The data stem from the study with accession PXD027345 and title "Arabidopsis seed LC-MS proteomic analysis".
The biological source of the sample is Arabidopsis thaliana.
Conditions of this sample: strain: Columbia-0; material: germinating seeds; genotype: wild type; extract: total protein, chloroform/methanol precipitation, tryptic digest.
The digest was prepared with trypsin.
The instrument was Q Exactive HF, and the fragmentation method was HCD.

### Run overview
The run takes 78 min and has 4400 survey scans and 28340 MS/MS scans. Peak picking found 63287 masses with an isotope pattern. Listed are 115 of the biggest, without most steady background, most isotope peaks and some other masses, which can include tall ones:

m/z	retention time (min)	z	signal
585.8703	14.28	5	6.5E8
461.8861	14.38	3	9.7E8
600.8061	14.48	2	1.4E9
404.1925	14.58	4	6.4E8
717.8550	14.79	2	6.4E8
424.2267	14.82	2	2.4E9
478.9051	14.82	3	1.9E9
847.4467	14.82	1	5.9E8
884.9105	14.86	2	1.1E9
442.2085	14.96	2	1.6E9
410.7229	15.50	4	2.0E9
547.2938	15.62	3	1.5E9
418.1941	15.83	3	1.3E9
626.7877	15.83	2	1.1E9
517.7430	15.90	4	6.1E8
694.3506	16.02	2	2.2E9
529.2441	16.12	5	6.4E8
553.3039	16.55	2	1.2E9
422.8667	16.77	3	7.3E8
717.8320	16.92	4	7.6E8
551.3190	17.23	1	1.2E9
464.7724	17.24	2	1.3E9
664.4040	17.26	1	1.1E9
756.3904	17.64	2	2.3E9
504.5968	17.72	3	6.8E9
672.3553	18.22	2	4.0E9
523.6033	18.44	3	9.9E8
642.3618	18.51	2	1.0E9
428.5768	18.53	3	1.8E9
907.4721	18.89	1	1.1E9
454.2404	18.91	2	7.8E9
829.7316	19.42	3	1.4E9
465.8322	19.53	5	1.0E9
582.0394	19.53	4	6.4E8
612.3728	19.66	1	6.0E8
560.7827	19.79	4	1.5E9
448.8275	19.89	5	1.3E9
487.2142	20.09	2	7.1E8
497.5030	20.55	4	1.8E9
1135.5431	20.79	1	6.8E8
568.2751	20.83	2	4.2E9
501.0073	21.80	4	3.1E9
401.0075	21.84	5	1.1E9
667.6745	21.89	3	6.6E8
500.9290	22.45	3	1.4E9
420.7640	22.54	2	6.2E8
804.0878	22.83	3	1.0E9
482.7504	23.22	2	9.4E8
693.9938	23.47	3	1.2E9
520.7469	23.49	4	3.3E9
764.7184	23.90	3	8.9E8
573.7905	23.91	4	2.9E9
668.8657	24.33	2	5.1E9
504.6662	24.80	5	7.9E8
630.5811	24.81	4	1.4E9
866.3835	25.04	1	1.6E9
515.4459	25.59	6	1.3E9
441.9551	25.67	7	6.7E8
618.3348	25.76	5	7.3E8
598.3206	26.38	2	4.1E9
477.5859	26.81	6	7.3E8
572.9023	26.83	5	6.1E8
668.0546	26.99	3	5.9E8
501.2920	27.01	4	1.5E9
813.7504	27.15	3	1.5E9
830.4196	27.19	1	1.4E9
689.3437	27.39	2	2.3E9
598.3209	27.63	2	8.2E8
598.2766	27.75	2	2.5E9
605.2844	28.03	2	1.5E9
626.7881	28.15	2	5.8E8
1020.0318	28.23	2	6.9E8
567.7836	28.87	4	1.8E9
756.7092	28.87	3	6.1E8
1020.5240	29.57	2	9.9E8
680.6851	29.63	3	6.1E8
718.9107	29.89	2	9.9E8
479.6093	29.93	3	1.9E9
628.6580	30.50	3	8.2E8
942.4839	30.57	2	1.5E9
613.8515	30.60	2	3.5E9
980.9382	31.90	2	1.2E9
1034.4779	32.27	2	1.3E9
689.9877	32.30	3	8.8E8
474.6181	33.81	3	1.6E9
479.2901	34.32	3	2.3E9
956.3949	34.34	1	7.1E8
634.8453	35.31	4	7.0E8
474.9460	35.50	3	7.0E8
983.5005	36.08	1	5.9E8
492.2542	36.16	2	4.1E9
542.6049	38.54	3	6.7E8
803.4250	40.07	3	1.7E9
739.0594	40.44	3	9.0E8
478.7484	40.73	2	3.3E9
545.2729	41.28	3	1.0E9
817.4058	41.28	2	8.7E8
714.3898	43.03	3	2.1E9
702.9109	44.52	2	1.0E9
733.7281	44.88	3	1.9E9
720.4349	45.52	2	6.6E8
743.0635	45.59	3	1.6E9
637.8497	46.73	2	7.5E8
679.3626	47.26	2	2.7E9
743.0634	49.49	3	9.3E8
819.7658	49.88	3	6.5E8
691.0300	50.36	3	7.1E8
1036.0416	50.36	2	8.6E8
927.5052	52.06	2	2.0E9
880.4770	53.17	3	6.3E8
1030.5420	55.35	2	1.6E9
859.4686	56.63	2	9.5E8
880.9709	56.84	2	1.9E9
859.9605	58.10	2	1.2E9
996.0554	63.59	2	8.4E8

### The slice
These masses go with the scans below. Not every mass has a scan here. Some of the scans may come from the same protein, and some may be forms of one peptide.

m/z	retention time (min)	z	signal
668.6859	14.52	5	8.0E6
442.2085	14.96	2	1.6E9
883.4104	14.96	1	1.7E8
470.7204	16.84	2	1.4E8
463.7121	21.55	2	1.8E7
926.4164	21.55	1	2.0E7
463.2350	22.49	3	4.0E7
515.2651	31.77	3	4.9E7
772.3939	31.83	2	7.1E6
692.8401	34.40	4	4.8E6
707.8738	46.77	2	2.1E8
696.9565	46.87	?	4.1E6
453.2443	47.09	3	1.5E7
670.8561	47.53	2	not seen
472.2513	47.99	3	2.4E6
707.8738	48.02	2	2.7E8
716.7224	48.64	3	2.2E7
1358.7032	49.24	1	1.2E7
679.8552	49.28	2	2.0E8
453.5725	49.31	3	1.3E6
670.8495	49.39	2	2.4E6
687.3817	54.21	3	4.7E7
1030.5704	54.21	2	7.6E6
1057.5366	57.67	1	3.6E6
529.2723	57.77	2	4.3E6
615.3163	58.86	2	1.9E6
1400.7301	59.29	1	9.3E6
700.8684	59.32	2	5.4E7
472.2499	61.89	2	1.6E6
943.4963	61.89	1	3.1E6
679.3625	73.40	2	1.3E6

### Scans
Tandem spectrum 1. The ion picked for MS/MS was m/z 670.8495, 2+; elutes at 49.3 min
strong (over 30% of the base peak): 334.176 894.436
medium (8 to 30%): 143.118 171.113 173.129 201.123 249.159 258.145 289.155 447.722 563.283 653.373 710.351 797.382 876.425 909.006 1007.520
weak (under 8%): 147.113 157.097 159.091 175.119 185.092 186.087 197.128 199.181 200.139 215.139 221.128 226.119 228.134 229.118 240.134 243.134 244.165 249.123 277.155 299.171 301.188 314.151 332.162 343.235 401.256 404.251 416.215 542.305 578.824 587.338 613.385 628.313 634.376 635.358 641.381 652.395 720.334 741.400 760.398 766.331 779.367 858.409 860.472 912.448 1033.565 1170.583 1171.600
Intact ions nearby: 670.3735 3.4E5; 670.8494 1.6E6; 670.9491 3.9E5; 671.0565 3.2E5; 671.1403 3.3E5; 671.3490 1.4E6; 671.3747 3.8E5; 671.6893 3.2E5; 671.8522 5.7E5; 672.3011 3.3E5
Top candidate: GLYLPSFFN(-17.03)TAK, 70% / another sequence or form, 30%
Fragment annotation: 894.436 [y8] | 334.176 [b3] | 143.118 [a2] | 797.382 [y7] | 171.113 [b2] | 447.722 [y8^2] | 710.351 [y6] | 1007.520 [y9] | 201.123 [y2-NH3] | 249.159 [int LY-CO] | 563.283 [y5] | 876.425 [y8-H2O] | 147.113 [y1] | 1170.583 [y10] | 185.092 [int PS] | 301.188 [y3-H2O] | 416.215 [y4] | 314.151 [int PSF-H2O] | 332.162 [int PSF] | 277.155 [int LY] | 157.097 [int PS-CO] | 779.367 [y7-H2O] | 760.398 [b7-H2O] | 200.139 [y2-H2O]

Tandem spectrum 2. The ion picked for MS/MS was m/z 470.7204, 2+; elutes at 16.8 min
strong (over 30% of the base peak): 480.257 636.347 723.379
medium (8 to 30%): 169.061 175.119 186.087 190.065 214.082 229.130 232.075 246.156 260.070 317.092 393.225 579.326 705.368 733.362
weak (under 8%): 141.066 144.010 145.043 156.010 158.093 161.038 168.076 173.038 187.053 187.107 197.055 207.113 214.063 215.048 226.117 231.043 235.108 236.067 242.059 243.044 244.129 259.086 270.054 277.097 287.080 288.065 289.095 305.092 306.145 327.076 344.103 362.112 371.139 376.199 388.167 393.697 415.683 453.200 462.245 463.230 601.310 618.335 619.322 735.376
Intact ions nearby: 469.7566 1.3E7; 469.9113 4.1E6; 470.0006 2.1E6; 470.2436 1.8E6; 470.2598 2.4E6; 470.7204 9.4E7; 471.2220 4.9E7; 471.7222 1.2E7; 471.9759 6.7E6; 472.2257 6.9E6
Top candidate: (+57.02)-C(+57.02)SGVSFAR, 75% / another sequence or form, 25%
Fragment annotation: 636.347 [y6] | 480.257 [y4] | 723.379 [y7] | 579.326 [y5] | 175.119 [y1] | 190.065 [a1] | 393.225 [y3] | 246.156 [y2] | 229.130 [y2-NH3] | 705.368 [y7-H2O] | 305.092 [b2] | 287.080 [b2-H2O] | 277.097 [a2] | 463.230 [y4-NH3] | 376.199 [y3-NH3] | 362.112 [b3] | 158.093 [y1-NH3] | 619.322 [y6-NH3] | 235.108 [int SF] | 244.129 [int SGV] | 207.113 [int SF-CO] | 344.103 [b3-H2O] | 618.335 [y6-H2O] | 306.145 [int SFA] | 226.117 [int SGV-H2O] | 462.245 [y4-H2O] | 187.107 [int VS]

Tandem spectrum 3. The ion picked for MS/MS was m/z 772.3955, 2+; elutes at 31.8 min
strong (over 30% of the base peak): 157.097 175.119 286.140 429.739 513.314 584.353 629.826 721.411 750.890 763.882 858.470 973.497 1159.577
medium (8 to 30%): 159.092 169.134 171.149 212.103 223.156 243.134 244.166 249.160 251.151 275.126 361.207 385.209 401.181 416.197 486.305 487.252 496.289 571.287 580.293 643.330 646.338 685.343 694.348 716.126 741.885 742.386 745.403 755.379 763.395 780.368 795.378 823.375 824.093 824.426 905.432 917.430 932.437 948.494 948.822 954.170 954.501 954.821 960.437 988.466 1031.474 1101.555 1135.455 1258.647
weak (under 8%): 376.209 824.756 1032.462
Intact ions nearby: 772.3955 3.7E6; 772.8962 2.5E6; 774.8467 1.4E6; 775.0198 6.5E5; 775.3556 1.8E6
Top candidate: (+43.01)-IEVWDHHAPQLR, 90%
Fragment annotation: 721.411 [y6] | 513.314 [y4] | 584.353 [y5] | 858.470 [y7] | 286.140 [b2] | 1159.577 [y9] | 973.497 [y8] | 429.739 [y7^2] | 157.097 [b1] | 175.119 [y1] | 763.882 [precursor-NH3^2] | 629.826 [y10^2] | 580.293 [y9^2] | 385.209 [b3] | 694.348 [y11^2] | 960.437 [b7] | 361.207 [y6^2] | 571.287 [b4] | 1031.474 [b8] | 823.375 [b6] | 159.092 [imm. W] | 1258.647 [y10] | 685.343 [b11^2] | 932.437 [a7] | 496.289 [y4-NH3] | 487.252 [y8^2] | 275.126 [int HH] | 401.181 [int VWD] | 795.378 [a6]

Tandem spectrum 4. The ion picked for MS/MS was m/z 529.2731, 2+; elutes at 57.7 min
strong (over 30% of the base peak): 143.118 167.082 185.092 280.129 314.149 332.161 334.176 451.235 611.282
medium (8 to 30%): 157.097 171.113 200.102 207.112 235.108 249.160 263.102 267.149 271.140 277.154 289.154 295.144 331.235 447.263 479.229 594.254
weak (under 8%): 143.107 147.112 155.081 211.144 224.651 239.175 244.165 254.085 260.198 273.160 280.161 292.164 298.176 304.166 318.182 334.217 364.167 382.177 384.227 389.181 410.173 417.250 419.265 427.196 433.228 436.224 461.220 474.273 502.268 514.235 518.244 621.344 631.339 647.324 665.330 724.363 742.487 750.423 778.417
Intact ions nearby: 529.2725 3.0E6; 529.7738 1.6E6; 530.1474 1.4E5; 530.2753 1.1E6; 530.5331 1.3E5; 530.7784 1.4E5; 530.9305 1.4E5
Top candidate: GLYLPSFFN, 99%
Fragment annotation: 334.176 [b3] | 332.161 [int PSF] | 314.149 [int PSF-H2O] | 143.118 [a2] | 611.282 [y5] | 280.129 [y2] | 171.113 [b2] | 479.229 [int PSFF] | 263.102 [y2-NH3] | 594.254 [y5-NH3] | 447.263 [b4] | 410.173 [y3-NH3] | 382.177 [int SFF] | 419.265 [a4] | 750.423 [a7] | 724.363 [y6] | 514.235 [y4] | 631.339 [b6] | 298.176 [int LPS] | 778.417 [b7] | 427.196 [y3] | 364.167 [int SFF-H2O]

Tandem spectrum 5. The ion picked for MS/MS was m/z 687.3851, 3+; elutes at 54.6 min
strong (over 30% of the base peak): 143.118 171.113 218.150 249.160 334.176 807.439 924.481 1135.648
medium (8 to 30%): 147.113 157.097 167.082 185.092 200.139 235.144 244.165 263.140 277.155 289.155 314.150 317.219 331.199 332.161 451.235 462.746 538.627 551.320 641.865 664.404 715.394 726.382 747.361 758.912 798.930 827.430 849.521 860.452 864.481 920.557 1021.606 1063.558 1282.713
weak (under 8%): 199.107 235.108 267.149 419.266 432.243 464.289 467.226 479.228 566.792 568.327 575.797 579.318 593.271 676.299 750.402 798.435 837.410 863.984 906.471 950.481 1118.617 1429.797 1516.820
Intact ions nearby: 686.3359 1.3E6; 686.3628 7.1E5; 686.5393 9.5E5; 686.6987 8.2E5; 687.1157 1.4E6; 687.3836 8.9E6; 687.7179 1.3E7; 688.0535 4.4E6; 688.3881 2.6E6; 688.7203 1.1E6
Relative to scan 4, the neutral mass is about 1002.60 Da heavier. The peaks in common include scan 4's b2 and b3. Shifted by that mass: scan 4's y2 to 1282.713 (y11 here), y3 to 1429.797 (y12 here), y4 to 1516.820 (y13 here).
Top candidate: GLYLPSFFNTAK(+57.02)LSFVAK, 90%
Fragment annotation: 334.176 [b3] | 807.439 [y14^2] | 143.118 [a2] | 218.150 [y2] | 249.160 [int LY-CO] | 171.113 [b2] | 1135.648 [y10] | 185.092 [int PS] | 332.161 [int PSF] | 758.912 [y13^2] | 314.150 [int PSF-H2O] | 920.557 [y8] | 1282.713 [y11] | 1021.606 [y9] | 147.113 [y1] | 715.394 [y12^2] | 551.320 [y5] | 849.521 [y7] | 664.404 [y6] | 167.082 [int PS-H2O] | 157.097 [int PS-CO] | 798.930 [b14^2] | 200.139 [y2-H2O] | 864.481 [y15^2+i] | 317.219 [y3] | 277.155 [int LY] | 641.865 [y11^2] | 479.228 [int PSFF] | 235.108 [int SF] | 863.984 [y15^2] | 798.435 [y14-H2O^2] | 1516.820 [y13] | 750.402 [y13-NH3^2] | 464.289 [y4] | 593.271 [int PSFFN] | 1429.797 [y12] | 1118.617 [y10-NH3] | 568.327 [y10^2]

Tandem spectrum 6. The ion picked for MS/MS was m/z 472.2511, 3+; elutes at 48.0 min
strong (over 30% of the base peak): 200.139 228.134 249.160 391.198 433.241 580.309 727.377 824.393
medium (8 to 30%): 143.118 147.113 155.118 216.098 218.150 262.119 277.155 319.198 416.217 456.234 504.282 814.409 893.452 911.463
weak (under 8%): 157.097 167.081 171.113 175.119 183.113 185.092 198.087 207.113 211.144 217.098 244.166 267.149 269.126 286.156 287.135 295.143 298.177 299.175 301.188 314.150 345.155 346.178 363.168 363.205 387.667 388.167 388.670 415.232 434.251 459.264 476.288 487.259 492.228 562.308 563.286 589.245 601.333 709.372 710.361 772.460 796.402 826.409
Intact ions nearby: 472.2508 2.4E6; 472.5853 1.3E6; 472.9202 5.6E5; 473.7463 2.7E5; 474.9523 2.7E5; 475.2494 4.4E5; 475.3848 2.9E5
Top candidate: (+57.02)-GLYLPSFFNTAK, 75% / another sequence or form, 25%
Fragment annotation: 200.139 [a2] | 228.134 [b2] | 391.198 [b3] | 580.309 [y5] | 249.160 [int LY-CO] | 727.377 [y6] | 433.241 [y4] | 814.409 [y7] | 893.452 [y8-H2O] | 319.198 [y3] | 147.113 [y1] | 218.150 [y2] | 504.282 [b4] | 277.155 [int LY] | 911.463 [y8] | 262.119 [int FN] | 416.217 [y4-NH3] | 456.234 [y8^2] | 216.098 [int NT] | 796.402 [y7-H2O] | 345.155 [int FNT-H2O] | 267.149 [int FF-CO] | 185.092 [int PS] | 363.168 [int FNT] | 167.081 [int PS-H2O] | 287.135 [int NTA] | 601.333 [b5] | 157.097 [int PS-CO] | 415.232 [y4-H2O] | 563.286 [y5-NH3] | 295.143 [int FF] | 476.288 [a4] | 269.126 [int NTA-H2O] | 298.177 [int LPS] | 211.144 [int LP] | 198.087 [int NT-H2O] | 301.188 [y3-H2O] | 363.205 [a3] | 709.372 [y6-H2O]

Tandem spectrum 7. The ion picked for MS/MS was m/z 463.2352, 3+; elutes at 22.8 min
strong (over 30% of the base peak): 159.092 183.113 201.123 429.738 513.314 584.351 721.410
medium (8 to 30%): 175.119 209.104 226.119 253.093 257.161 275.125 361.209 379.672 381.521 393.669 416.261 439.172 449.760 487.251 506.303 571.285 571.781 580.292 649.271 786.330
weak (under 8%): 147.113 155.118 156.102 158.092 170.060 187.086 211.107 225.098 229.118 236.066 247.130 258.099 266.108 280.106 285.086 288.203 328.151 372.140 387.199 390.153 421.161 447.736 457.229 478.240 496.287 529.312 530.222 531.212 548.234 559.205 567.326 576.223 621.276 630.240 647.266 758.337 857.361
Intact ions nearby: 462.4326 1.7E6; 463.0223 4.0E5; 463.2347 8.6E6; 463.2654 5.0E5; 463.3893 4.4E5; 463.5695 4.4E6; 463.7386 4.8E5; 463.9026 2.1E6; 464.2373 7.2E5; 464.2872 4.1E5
Compared with scan 3, this peptide measures about 156.09 Da lighter. The peaks in common include that scan's y1, y4, y5, y6, y6^2, y7^2, y8^2 and y9^2. Shifted by that mass: that scan's b3 to 229.118 (b2 here).
Top candidate: EVWDHHAPQLR, 99%
Fragment annotation: 513.314 [y4] | 584.351 [y5] | 159.092 [imm. W] | 201.123 [a2] | 721.410 [y6] | 429.738 [y7^2] | 361.209 [y6^2] | 580.292 [y9^2] | 257.161 [y4^2] | 175.119 [y1] | 253.093 [int DH] | 571.781 [y9-NH3^2] | 487.251 [y8^2] | 439.172 [int WDH] | 275.125 [int HH] | 393.669 [b6-H2O^2] | 416.261 [y3] | 786.330 [b6-H2O] | 571.285 [y9-H2O^2] | 226.119 [int PQ] | 649.271 [b5-H2O] | 209.104 [int HA] | 496.287 [y4-NH3] | 288.203 [y2] | 390.153 [int DHH] | 457.229 [precursor-H2O^3] | 211.107 [b2-H2O] | 247.130 [int HH-CO] | 225.098 [int DH-CO] | 387.199 [a3] | 567.326 [y5-NH3] | 229.118 [b2] | 158.092 [y1-NH3] | 857.361 [b7-H2O] | 530.222 [b4]

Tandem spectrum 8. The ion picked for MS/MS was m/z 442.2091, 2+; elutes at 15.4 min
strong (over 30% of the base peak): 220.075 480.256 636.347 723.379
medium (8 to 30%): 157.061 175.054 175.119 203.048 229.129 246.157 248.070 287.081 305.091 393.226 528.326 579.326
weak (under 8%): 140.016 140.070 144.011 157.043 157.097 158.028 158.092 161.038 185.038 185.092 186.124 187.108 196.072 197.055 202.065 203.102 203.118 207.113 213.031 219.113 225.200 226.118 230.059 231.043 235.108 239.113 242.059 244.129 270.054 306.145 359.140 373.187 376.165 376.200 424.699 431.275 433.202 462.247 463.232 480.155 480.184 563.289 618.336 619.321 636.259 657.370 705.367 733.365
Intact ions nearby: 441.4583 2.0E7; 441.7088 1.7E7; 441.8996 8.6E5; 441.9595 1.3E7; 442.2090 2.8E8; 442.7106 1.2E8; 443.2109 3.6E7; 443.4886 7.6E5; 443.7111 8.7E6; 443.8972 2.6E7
Top candidate: C(+57.02)SGVSFAR, 99%
Fragment annotation: 636.347 [y6] | 480.256 [y4] | 723.379 [y7] | 220.075 [a2] | 175.119 [y1] | 305.091 [b3] | 579.326 [y5] | 248.070 [b2] | 287.081 [b3-H2O] | 393.226 [y3] | 229.129 [y2-NH3] | 246.157 [y2] | 705.367 [y7-H2O] | 230.059 [b2-H2O] | 433.202 [precursor-H2O^2] | 463.232 [y4-NH3] | 619.321 [y6-NH3] | 158.092 [y1-NH3] | 376.200 [y3-NH3] | 235.108 [int SF] | 207.113 [int SF-CO] | 618.336 [y6-H2O] | 244.129 [int SGV] | 306.145 [int SFA] | 187.108 [int VS] | 226.118 [int SGV-H2O] | 219.113 [int FA] | 462.247 [y4-H2O] | 157.097 [int GV]

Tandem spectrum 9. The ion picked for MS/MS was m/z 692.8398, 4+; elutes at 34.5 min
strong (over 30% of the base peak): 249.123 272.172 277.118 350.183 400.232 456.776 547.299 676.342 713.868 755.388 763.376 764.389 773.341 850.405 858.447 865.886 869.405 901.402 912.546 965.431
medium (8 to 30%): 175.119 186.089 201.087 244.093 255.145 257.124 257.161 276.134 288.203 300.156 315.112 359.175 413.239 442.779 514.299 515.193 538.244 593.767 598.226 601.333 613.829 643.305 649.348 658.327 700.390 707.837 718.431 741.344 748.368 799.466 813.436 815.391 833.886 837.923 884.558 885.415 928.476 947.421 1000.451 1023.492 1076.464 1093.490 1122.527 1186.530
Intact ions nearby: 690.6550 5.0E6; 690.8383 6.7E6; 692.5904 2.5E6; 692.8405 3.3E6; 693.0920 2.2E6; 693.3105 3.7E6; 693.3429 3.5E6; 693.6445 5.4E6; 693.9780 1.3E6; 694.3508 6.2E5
Top candidate: GRGLMGKVIPGC(+57.02)AETFQDSSEFQPR picked at isotope +1, 99%
Fragment annotation: 249.123 [int TF] | 965.431 [y8] | 764.389 [b15^2] | 547.299 [y4] | 277.118 [int EF] | 763.376 [y6] | 850.405 [y7] | 272.172 [y2] | 912.546 [b9] | 676.342 [y5] | 713.868 [b14^2] | 755.388 [b15-H2O^2] | 400.232 [y3] | 456.776 [b9^2] | 175.119 [y1] | 837.923 [b16^2] | 1093.490 [y9] | 515.193 [int PGC(+57.02)AE] | 649.348 [b13^2] | 315.112 [int PGC(+57.02)] | 201.087 [int AE] | 700.390 [b7] | 1076.464 [y9-NH3] | 255.145 [y2-NH3] | 613.829 [b12^2] | 799.466 [b8] | 658.327 [y5-H2O] | 244.093 [int QD] | 538.244 [y9-H2O^2] | 276.134 [int FQ] | 947.421 [y8-H2O] | 359.175 [int GLMG]

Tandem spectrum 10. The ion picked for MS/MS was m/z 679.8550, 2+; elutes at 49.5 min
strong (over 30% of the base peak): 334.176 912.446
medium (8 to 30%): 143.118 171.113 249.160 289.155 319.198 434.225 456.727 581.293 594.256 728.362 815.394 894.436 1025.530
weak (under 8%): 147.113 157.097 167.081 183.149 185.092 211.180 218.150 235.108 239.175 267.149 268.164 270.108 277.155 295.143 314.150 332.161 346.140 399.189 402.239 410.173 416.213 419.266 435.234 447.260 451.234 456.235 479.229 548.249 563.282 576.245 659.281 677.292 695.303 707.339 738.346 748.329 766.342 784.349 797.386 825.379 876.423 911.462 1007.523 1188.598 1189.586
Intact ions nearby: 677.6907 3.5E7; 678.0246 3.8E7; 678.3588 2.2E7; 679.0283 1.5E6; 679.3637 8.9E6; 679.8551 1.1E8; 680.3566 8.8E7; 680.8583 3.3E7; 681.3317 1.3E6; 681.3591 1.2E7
Against scan 4, this peptide measures about 301.16 Da heavier. The peaks in common include that scan's b2, b3 and b4. Shifted by that mass: scan 4's y2 to 581.293 (y5 here), y3 to 728.362 (y6 here), y4 to 815.394 (y7 here), y5 to 912.446 (y8 here), y6 to 1025.530 (y9 here).
Top candidate: GLYLPSFFN(+0.98)TAK, 99%
Fragment annotation: 912.446 [y8] | 334.176 [b3] | 434.225 [y4] | 456.727 [y8^2] | 594.256 [int PSFFN(+0.98)] | 815.394 [y7] | 319.198 [y3] | 143.118 [a2] | 249.160 [int LY-CO] | 581.293 [y5] | 171.113 [b2] | 728.362 [y6] | 894.436 [y8-H2O] | 1025.530 [y9] | 332.161 [int PSF] | 314.150 [int PSF-H2O] | 185.092 [int PS] | 695.303 [int PSFFN(+0.98)T] | 479.229 [int PSFF] | 218.150 [y2] | 419.266 [a4] | 147.113 [y1] | 1188.598 [y10] | 277.155 [int LY] | 167.081 [int PS-H2O] | 157.097 [int PS-CO] | 797.386 [y7-H2O] | 416.213 [y4-H2O] | 235.108 [int SF] | 563.282 [y5-H2O] | 410.173 [int FFN(+0.98)] | 1007.523 [y9-H2O] | 447.260 [b4] | 267.149 [int FF-CO] | 295.143 [int FF]

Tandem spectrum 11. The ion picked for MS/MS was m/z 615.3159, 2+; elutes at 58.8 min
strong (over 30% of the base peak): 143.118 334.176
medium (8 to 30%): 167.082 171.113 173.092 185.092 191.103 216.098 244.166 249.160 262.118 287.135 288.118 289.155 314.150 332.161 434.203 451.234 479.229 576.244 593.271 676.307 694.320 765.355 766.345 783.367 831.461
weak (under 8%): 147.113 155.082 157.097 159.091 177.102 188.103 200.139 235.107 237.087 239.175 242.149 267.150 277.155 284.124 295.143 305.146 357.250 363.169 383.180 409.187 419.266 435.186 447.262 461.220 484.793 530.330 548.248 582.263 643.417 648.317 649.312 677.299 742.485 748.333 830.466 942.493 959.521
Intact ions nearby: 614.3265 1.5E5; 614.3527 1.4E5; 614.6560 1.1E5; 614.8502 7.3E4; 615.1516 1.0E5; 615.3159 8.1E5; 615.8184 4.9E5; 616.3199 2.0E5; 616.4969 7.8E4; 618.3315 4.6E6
Compared with scan 4, this peptide measures about 172.09 Da heavier. Shared peaks include scan 4's b2, b3 and b4. Moved by the same mass: scan 4's y5 to 783.367 (y7 here).
Top candidate: GLYLPSFFNTA, 99%
Fragment annotation: 334.176 [b3] | 143.118 [a2] | 332.161 [int PSF] | 314.150 [int PSF-H2O] | 783.367 [y7] | 171.113 [b2] | 249.160 [int LY-CO] | 191.103 [y2] | 765.355 [y7-H2O] | 593.271 [int PSFFN] | 766.345 [y7-NH3] | 479.229 [int PSFF] | 287.135 [y3-H2O] | 185.092 [int PS] | 262.118 [int FN] | 216.098 [int NT] | 167.082 [int PS-H2O] | 173.092 [y2-H2O] | 694.320 [int PSFFNT] | 434.203 [y4-H2O] | 288.118 [y3-NH3] | 277.155 [int LY] | 157.097 [int PS-CO] | 295.143 [int FF] | 363.169 [int FNT] | 419.266 [a4] | 235.107 [int SF] | 435.186 [y4-NH3] | 267.150 [int FF-CO] | 188.103 [int NT-CO] | 409.187 [int FFN] | 305.146 [y3] | 447.262 [b4]

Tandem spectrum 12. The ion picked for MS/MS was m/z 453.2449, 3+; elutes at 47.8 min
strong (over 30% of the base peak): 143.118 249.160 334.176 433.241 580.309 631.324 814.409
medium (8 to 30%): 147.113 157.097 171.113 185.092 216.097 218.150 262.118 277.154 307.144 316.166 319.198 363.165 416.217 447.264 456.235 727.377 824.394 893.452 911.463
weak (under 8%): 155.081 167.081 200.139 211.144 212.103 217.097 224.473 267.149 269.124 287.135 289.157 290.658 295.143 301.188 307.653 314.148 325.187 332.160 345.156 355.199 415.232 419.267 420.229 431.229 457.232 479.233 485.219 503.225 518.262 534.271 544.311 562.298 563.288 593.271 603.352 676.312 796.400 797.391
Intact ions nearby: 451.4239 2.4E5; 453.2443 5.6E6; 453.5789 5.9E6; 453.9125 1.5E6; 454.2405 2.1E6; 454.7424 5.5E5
Relative to scan 10, the neutral mass is about 0.98 Da lighter. Recurring here: scan 10's b2, b3, b4, y1, y2 and y3. Moved by the same mass: scan 10's y4 to 433.241, y5 to 580.309, y6 to 727.377, y7 to 814.409, y8 to 911.463.
Top candidate: GLYLPSFFNTAK, 99%
Fragment annotation: 143.118 [a2] | 249.160 [int LY-CO] | 580.309 [y5] | 334.176 [b3] | 433.241 [y4] | 814.409 [y7] | 727.377 [y6] | 911.463 [y8] | 316.166 [b3-H2O] | 171.113 [b2] | 319.198 [y3] | 456.235 [y8^2] | 147.113 [y1] | 218.150 [y2] | 277.154 [int LY] | 893.452 [y8-H2O] | 416.217 [y4-NH3] | 447.264 [b4] | 262.118 [int FN] | 157.097 [int PS-CO] | 363.165 [int FNT] | 216.097 [int NT] | 185.092 [int PS] | 314.148 [int PSF-H2O] | 419.267 [a4] | 796.400 [y7-H2O] | 167.081 [int PS-H2O] | 345.156 [int FNT-H2O] | 415.232 [y4-H2O] | 200.139 [y2-H2O] | 332.160 [int PSF] | 563.288 [y5-NH3] | 267.149 [int FF-CO] | 562.298 [y5-H2O] | 295.143 [int FF] | 301.188 [y3-H2O] | 269.124 [int NTA-H2O] | 544.311 [b5] | 290.658 [y5^2] | 593.271 [int PSFFN] | 211.144 [int LP] | 287.135 [int NTA]

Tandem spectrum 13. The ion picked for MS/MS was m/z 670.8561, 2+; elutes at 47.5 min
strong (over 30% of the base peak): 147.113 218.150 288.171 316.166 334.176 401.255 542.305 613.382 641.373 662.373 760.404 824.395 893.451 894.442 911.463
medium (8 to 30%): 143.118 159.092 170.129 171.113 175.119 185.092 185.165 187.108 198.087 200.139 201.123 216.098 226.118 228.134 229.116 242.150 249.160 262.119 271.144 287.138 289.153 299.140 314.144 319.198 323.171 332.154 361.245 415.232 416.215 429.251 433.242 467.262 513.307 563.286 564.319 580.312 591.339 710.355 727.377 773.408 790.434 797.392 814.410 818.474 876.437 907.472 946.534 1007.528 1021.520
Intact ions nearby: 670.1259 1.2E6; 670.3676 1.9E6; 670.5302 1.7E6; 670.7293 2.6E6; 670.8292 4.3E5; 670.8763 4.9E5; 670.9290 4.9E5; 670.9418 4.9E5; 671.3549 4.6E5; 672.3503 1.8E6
Top candidate: not identified

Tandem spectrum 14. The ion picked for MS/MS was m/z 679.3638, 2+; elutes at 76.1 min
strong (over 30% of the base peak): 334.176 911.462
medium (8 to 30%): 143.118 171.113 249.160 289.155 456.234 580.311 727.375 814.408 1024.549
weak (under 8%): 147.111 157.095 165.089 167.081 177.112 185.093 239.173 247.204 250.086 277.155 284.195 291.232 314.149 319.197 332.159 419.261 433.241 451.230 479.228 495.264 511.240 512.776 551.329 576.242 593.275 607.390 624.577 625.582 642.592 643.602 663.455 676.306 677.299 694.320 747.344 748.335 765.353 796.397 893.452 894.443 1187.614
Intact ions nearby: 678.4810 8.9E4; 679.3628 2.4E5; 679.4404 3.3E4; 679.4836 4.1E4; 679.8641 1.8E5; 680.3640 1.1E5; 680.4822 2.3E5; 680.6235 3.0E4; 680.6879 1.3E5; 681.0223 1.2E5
The same neutral mass as scan 12, in a different charge state, but 28 min later. Recurring here: scan 12's y1, y3, y4, y5, y6, y7, y8 and y8^2.
Top candidate: GLYLPSFFNTAK, 99%
Fragment annotation: 911.462 [y8] | 334.176 [b3] | 456.234 [y8^2] | 814.408 [y7] | 249.160 [int LY-CO] | 171.113 [b2] | 143.118 [a2] | 1024.549 [y9] | 727.375 [y6] | 580.311 [y5] | 433.241 [y4] | 894.443 [y8-NH3] | 893.452 [y8-H2O] | 332.159 [int PSF] | 593.275 [int PSFFN] | 185.093 [int PS] | 319.197 [y3] | 277.155 [int LY] | 314.149 [int PSF-H2O] | 1187.614 [y10] | 694.320 [int PSFFNT] | 479.228 [int PSFF] | 157.095 [int PS-CO] | 147.111 [y1] | 167.081 [int PS-H2O] | 512.776 [y9^2] | 796.397 [y7-H2O]

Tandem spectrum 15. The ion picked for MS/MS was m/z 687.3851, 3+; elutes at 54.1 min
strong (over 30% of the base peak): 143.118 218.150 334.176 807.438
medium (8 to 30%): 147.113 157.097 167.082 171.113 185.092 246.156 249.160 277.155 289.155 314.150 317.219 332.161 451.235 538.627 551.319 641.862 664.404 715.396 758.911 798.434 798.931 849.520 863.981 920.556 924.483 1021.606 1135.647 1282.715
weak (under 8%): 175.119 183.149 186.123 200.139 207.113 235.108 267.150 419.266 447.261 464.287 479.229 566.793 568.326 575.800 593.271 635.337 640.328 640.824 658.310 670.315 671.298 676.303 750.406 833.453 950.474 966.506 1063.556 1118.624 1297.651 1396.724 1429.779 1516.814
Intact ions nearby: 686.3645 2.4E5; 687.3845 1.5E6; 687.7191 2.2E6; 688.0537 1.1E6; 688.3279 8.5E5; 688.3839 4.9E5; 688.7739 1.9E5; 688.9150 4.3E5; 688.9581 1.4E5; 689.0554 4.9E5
Same precursor as scan 5. The peaks in common include scan 5's y11, y11^2, y12, y12^2, y13, y13^2, y14^2 and y15^2.
Top candidate: GLYLPSFFNTAK(+57.02)LSFVAK, 90%
Fragment annotation: 334.176 [b3] | 807.438 [y14^2] | 143.118 [a2] | 218.150 [y2] | 249.160 [int LY-CO] | 1135.647 [y10] | 171.113 [b2] | 758.911 [y13^2] | 185.092 [int PS] | 314.150 [int PSF-H2O] | 1282.715 [y11] | 332.161 [int PSF] | 1021.606 [y9] | 920.556 [y8] | 715.396 [y12^2] | 551.319 [y5] | 147.113 [y1] | 849.520 [y7] | 664.404 [y6] | 798.931 [b14^2] | 167.082 [int PS-H2O] | 157.097 [int PS-CO] | 641.862 [y11^2] | 317.219 [y3] | 863.981 [y15^2] | 798.434 [y14-H2O^2] | 277.155 [int LY] | 419.266 [a4] | 464.287 [y4] | 479.229 [int PSFF] | 235.108 [int SF] | 200.139 [y2-H2O] | 1516.814 [y13] | 207.113 [int SF-CO] | 568.326 [y10^2] | 593.271 [int PSFFN] | 1396.724 [b12] | 1429.779 [y12] | 447.261 [b4] | 1118.624 [y10-NH3]

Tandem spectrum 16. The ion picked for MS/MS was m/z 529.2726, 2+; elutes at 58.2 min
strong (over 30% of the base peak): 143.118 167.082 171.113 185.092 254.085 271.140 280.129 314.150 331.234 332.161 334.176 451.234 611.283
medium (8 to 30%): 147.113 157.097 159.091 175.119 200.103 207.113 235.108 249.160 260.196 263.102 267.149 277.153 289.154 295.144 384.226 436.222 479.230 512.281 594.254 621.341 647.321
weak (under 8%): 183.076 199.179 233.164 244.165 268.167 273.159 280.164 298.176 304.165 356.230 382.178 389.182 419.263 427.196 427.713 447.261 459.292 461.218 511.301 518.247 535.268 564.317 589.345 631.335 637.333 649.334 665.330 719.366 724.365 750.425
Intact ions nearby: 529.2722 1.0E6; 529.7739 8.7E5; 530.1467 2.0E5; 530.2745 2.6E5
The same precursor as scan 4. The peaks in common include scan 4's b2, b3, b4, y2, y3, y5 and y6.
Top candidate: GLYLPSFFN, 98%
Fragment annotation: 334.176 [b3] | 314.150 [int PSF-H2O] | 332.161 [int PSF] | 280.129 [y2] | 611.283 [y5] | 143.118 [a2] | 171.113 [b2] | 479.230 [int PSFF] | 263.102 [y2-NH3] | 594.254 [y5-NH3] | 447.261 [b4] | 724.365 [y6] | 427.196 [y3] | 382.178 [int SFF] | 298.176 [int LPS] | 419.263 [a4] | 280.164 [int LPS-H2O]

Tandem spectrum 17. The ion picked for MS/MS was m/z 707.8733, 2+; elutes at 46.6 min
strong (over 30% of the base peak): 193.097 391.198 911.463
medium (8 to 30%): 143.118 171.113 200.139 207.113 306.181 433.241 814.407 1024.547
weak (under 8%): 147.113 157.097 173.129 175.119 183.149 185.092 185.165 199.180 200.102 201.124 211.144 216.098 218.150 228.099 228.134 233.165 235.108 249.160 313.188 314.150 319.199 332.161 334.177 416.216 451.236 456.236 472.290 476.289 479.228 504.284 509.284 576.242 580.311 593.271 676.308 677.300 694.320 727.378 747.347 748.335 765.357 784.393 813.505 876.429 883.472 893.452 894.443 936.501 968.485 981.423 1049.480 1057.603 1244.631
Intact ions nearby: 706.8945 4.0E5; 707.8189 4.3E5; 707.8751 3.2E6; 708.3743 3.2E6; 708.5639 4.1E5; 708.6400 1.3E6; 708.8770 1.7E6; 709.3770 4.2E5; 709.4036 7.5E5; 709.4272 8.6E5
Relative to scan 14, this peptide measures about 57.02 Da heavier. Recurring here: that scan's y3, y4, y5, y6, y7, y8, y8^2 and y9. Moved by the same mass: that scan's b2 to 228.134, b3 to 391.198.
Top candidate: (+57.02)-GLYLPSFFNTAK, 65% / another sequence or form, 35%
Fragment annotation: 391.198 [b3] | 911.463 [y8] | 1024.547 [y9] | 200.139 [a2] | 207.113 [int SF-CO] | 814.407 [y7] | 433.241 [y4] | 228.134 [b2] | 580.311 [y5] | 727.378 [y6] | 894.443 [y8-NH3] | 893.452 [y8-H2O] | 456.236 [y8^2] | 332.161 [int PSF] | 593.271 [int PSFFN] | 147.113 [y1] | 183.149 [int LP-CO] | 314.150 [int PSF-H2O] | 185.092 [int PS] | 235.108 [int SF] | 694.320 [int PSFFNT] | 319.199 [y3] | 479.228 [int PSFF] | 476.289 [a4] | 218.150 [y2] | 216.098 [int NT] | 211.144 [int LP] | 504.284 [b4] | 157.097 [int PS-CO] | 416.216 [y4-NH3] | 201.124 [y2-NH3]

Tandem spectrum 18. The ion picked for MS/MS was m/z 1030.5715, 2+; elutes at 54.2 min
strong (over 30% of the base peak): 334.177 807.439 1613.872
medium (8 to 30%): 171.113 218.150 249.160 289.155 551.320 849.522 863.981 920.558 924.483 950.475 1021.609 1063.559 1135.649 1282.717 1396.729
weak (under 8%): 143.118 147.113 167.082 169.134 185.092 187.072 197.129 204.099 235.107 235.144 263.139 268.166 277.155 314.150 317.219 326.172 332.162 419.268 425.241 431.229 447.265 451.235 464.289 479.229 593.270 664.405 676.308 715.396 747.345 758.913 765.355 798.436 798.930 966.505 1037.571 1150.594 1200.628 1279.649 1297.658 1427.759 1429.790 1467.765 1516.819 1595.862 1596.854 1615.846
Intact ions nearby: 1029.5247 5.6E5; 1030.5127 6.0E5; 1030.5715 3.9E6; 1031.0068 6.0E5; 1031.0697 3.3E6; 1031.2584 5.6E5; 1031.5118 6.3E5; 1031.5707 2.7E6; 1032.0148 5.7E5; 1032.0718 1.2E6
The same neutral mass as scan 5, at another charge and at about the same time. Recurring here: that scan's y10, y11, y12, y12^2, y13, y13^2, y14^2 and y15^2.
Top candidate: GLYLPSFFNTAK(+57.02)LSFVAK, 90%
Fragment annotation: 334.177 [b3] | 1613.872 [y14] | 807.439 [y14^2] | 1135.649 [y10] | 1282.717 [y11] | 1396.729 [b12] | 218.150 [y2] | 849.522 [y7] | 171.113 [b2] | 249.160 [int LY-CO] | 551.320 [y5] | 920.558 [y8] | 1021.609 [y9] | 863.981 [y15^2] | 664.405 [y6] | 1516.819 [y13] | 314.150 [int PSF-H2O] | 143.118 [a2] | 798.930 [b14^2] | 332.162 [int PSF] | 419.268 [a4] | 1596.854 [b14] | 1429.790 [y12] | 715.396 [y12^2] | 147.113 [y1] | 317.219 [y3] | 447.265 [b4] | 1595.862 [y14-H2O] | 185.092 [int PS] | 235.107 [int SF] | 758.913 [y13^2] | 277.155 [int LY] | 464.289 [y4] | 479.229 [int PSFF] | 798.436 [y14-H2O^2] | 593.270 [int PSFFN] | 167.082 [int PS-H2O]

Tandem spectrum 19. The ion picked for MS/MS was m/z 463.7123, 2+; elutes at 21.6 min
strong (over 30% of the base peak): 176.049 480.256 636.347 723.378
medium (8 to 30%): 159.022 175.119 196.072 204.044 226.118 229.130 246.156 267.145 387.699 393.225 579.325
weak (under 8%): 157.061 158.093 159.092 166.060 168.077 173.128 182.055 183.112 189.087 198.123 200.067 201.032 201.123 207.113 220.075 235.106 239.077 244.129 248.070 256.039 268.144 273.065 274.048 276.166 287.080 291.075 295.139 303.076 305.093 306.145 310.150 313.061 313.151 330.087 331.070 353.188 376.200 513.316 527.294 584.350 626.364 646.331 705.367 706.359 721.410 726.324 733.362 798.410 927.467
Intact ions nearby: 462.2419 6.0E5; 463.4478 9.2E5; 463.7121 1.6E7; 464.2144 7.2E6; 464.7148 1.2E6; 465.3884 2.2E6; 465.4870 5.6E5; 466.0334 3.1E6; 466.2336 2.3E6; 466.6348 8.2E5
Against scan 8, the neutral mass is about 43.01 Da heavier. Recurring here: that scan's y1, y2, y3, y4, y5, y6 and y7. Moved by the same mass: scan 8's b2 to 291.075.
Top candidate: (+43.01)-C(+57.02)SGVSFAR, 90%
Fragment annotation: 480.256 [y4] | 723.378 [y7] | 636.347 [y6] | 176.049 [a1] | 204.044 [b1] | 175.119 [y1] | 579.325 [y5] | 393.225 [y3] | 226.118 [int SGV-H2O] | 229.130 [y2-NH3] | 246.156 [y2] | 330.087 [b3-H2O] | 353.188 [y7-H2O^2] | 158.093 [y1-NH3] | 705.367 [y7-H2O] | 235.106 [int SF] | 207.113 [int SF-CO] | 376.200 [y3-NH3] | 306.145 [int SFA] | 273.065 [b2-H2O] | 244.129 [int SGV] | 291.075 [b2]

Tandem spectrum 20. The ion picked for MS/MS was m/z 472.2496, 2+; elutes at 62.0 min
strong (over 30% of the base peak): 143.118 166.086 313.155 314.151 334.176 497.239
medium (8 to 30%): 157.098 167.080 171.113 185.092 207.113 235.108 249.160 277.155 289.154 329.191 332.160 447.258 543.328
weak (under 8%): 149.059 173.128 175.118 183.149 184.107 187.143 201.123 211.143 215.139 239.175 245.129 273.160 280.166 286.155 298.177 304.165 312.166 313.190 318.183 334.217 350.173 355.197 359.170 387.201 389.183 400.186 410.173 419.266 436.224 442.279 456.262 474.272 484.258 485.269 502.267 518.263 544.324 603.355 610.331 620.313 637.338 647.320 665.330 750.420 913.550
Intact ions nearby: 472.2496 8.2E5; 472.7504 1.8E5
Relative to scan 16, this peptide measures about 114.05 Da lighter. Shared peaks include scan 16's b2, b3 and b4. Moved by the same mass: scan 16's y2 to 166.086 (y1 here), y3 to 313.155 (y2 here), y5 to 497.239 (y4 here).
Top candidate: GLYLPSFF, 99%
Fragment annotation: 166.086 [y1] | 143.118 [a2] | 334.176 [b3] | 497.239 [y4] | 313.155 [y2] | 314.151 [int PSF-H2O] | 185.092 [int PS] | 171.113 [b2] | 167.080 [int PS-H2O] | 207.113 [int SF-CO] | 332.160 [int PSF] | 235.108 [int SF] | 249.160 [int LY-CO] | 277.155 [int LY] | 157.098 [int PS-CO] | 447.258 [b4] | 298.177 [int LPS] | 280.166 [int LPS-H2O] | 211.143 [int LP] | 419.266 [a4] | 400.186 [y3] | 183.149 [int LP-CO]

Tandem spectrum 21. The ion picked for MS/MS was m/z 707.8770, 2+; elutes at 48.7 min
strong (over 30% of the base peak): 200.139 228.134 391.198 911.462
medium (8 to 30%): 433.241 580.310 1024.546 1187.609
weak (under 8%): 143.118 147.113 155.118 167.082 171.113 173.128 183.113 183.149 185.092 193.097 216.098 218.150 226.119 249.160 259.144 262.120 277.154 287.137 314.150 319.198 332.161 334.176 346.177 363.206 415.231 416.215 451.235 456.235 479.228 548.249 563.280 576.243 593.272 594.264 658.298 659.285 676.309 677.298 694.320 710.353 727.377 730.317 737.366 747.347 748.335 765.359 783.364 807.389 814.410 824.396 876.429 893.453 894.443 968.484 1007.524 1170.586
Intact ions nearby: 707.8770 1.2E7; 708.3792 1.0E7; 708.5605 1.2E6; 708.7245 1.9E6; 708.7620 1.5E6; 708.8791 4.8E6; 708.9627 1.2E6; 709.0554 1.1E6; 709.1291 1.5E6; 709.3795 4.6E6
Compared with scan 14, the neutral mass is about 57.03 Da heavier. Recurring here: that scan's y4, y5, y6, y7, y8, y8^2, y9 and y10. Shifted by that mass: scan 14's b2 to 228.134, b3 to 391.198.
Top candidate: (+57.02)-GLYLPSFFNTAK, 75% / another sequence or form, 25%
Fragment annotation: 200.139 [a2] | 228.134 [b2] | 911.462 [y8] | 391.198 [b3] | 1187.609 [y10] | 1024.546 [y9] | 433.241 [y4] | 580.310 [y5] | 727.377 [y6] | 814.410 [y7] | 894.443 [y8-NH3] | 893.453 [y8-H2O] | 249.160 [int LY-CO] | 593.272 [int PSFFN] | 456.235 [y8^2] | 332.161 [int PSF] | 314.150 [int PSF-H2O] | 479.228 [int PSFF] | 319.198 [y3] | 694.320 [int PSFFNT] | 277.154 [int LY] | 185.092 [int PS] | 147.113 [y1] | 416.215 [y4-NH3] | 363.206 [a3] | 218.150 [y2] | 216.098 [int NT] | 1170.586 [y10-NH3] | 1007.524 [y9-NH3] | 167.082 [int PS-H2O] | 710.353 [y6-NH3] | 415.231 [y4-H2O] | 563.280 [y5-NH3] | 262.120 [int FN] | 287.137 [int NTA]

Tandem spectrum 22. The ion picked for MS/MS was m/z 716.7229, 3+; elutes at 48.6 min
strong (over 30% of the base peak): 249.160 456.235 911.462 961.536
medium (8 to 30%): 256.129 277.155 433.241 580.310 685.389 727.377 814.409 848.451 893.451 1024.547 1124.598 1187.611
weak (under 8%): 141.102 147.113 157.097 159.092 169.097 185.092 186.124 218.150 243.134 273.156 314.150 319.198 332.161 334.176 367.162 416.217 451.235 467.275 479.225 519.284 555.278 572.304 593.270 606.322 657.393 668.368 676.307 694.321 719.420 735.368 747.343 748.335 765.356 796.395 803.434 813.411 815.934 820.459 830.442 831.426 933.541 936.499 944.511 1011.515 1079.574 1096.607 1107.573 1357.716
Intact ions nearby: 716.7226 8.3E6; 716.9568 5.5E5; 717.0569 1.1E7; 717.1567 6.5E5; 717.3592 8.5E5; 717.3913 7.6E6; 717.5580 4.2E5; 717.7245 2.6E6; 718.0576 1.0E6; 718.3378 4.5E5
Compared with scan 14, this peptide measures about 790.43 Da heavier. The peaks in common include that scan's y4, y5, y6, y7, y8, y8^2, y9 and y10. Moved by the same mass: scan 14's b2 to 961.536 (b8 here), b3 to 1124.598 (b9 here).
Top candidate: YIIESK(+57.02)GLYLPSFFNTAK, 70% / another sequence or form, 30%
Fragment annotation: 911.462 [y8] | 249.160 [a2] | 961.536 [b8] | 456.235 [y8^2] | 814.409 [y7] | 848.451 [b7] | 277.155 [b2] | 1124.598 [b9] | 727.377 [y6] | 580.310 [y5] | 1024.547 [y9] | 433.241 [y4] | 1187.611 [y10] | 893.451 [y8-H2O] | 831.426 [b7-NH3] | 933.541 [a8] | 1357.716 [y12] | 185.092 [int PS] | 944.511 [b8-NH3] | 936.499 [y16^2] | 820.459 [a7] | 319.198 [y3] | 157.097 [int PS-CO] | 1096.607 [a9] | 593.270 [int PSFFN] | 147.113 [y1] | 218.150 [y2] | 1107.573 [b9-NH3] | 332.161 [int PSF] | 314.150 [int PSF-H2O] | 334.176 [int GLY] | 694.321 [int PSFFNT] | 479.225 [int PSFF] | 243.134 [int IE] | 830.442 [b7-H2O] | 416.217 [y4-NH3] | 273.156 [int SK(+57.02)] | 519.284 [b4] | 796.395 [y7-H2O]

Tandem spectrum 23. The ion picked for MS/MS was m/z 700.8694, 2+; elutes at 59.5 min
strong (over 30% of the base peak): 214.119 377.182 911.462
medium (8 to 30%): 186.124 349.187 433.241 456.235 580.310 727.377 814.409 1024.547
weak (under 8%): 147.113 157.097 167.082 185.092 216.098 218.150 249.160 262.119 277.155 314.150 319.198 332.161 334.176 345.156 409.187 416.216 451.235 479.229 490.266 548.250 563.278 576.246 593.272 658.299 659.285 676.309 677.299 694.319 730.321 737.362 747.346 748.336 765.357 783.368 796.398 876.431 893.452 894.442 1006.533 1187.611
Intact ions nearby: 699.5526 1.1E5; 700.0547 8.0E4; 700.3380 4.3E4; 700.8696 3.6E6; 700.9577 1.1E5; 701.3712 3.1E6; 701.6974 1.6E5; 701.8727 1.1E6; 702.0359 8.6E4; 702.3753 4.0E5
Against scan 14, this peptide measures about 43.01 Da heavier. The peaks in common include that scan's y4, y5, y6, y7, y8, y8^2, y9 and y10. Shifted by that mass: scan 14's b2 to 214.119, b3 to 377.182.
Top candidate: (+43.01)-GLYLPSFFNTAK, 90%
Fragment annotation: 911.462 [y8] | 214.119 [b2] | 377.182 [b3] | 349.187 [a3] | 1024.547 [y9] | 814.409 [y7] | 456.235 [y8^2] | 433.241 [y4] | 186.124 [a2] | 580.310 [y5] | 727.377 [y6] | 893.452 [y8-H2O] | 894.442 [y8-NH3] | 249.160 [int LY-CO] | 332.161 [int PSF] | 593.272 [int PSFFN] | 314.150 [int PSF-H2O] | 479.229 [int PSFF] | 1187.611 [y10] | 319.198 [y3] | 185.092 [int PS] | 694.319 [int PSFFNT] | 277.155 [int LY] | 416.216 [y4-NH3] | 218.150 [y2] | 147.113 [y1] | 796.398 [y7-H2O] | 490.266 [b4] | 167.082 [int PS-H2O] | 157.097 [int PS-CO] | 262.119 [int FN] | 1006.533 [y9-H2O] | 216.098 [int NT] | 563.278 [y5-NH3] | 409.187 [int FFN]

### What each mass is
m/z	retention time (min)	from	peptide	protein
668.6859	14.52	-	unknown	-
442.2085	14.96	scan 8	C(+57.02)SGVSFAR	CRA1
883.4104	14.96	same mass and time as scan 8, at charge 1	C(+57.02)SGVSFAR	CRA1
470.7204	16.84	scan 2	(+57.02)-C(+57.02)SGVSFAR (uncertain)	CRA1, if the peptide is right
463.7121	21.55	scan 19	(+43.01)-C(+57.02)SGVSFAR	CRA1
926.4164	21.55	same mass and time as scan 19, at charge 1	(+43.01)-C(+57.02)SGVSFAR	CRA1
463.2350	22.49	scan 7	EVWDHHAPQLR	CRA1 (or a close relative)
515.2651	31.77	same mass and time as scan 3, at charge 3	(+43.01)-IEVWDHHAPQLR	CRA1 (or a close relative)
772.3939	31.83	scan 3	(+43.01)-IEVWDHHAPQLR	CRA1 (or a close relative)
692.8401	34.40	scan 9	GRGLMGKVIPGC(+57.02)AETFQDSSEFQPR picked at isotope +1	CRA1
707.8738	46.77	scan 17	(+57.02)-GLYLPSFFNTAK (uncertain)	CRA1, if the peptide is right
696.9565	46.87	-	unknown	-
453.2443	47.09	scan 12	GLYLPSFFNTAK	CRA1
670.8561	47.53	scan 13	unknown	-
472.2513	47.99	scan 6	(+57.02)-GLYLPSFFNTAK (uncertain)	CRA1, if the peptide is right
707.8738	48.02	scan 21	(+57.02)-GLYLPSFFNTAK (uncertain)	CRA1, if the peptide is right
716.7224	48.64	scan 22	YIIESK(+57.02)GLYLPSFFNTAK (uncertain)	CRA1, if the peptide is right
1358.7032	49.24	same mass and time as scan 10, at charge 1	GLYLPSFFN(+0.98)TAK	CRA1
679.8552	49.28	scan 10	GLYLPSFFN(+0.98)TAK	CRA1
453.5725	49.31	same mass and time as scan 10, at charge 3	GLYLPSFFN(+0.98)TAK	CRA1
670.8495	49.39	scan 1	GLYLPSFFN(-17.03)TAK (uncertain)	CRA1, if the peptide is right
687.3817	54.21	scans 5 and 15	GLYLPSFFNTAK(+57.02)LSFVAK	CRA1
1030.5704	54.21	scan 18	GLYLPSFFNTAK(+57.02)LSFVAK	CRA1
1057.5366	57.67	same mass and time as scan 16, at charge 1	GLYLPSFFN	CRA1
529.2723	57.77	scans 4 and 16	GLYLPSFFN	CRA1
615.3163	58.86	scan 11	GLYLPSFFNTA	CRA1
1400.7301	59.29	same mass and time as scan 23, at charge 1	(+43.01)-GLYLPSFFNTAK	CRA1
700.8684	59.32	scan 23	(+43.01)-GLYLPSFFNTAK	CRA1
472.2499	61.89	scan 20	GLYLPSFF	CRA1
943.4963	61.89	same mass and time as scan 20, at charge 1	GLYLPSFF	CRA1
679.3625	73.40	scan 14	GLYLPSFFNTAK	CRA1

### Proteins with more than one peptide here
- Scans 3, 4, 5, 7, 8, 9, 10, 11, 12, 14, 15, 16, 18, 19, 20 and 23: 9 peptides of 12S seed storage protein CRA1 (CRA1, P15455). These scans cover residues 57-76 and 83-125 of its 472 residues. 2 of the peptides could also come from a close relative. Scans 1, 2, 6, 17, 21 and 22 may belong here too.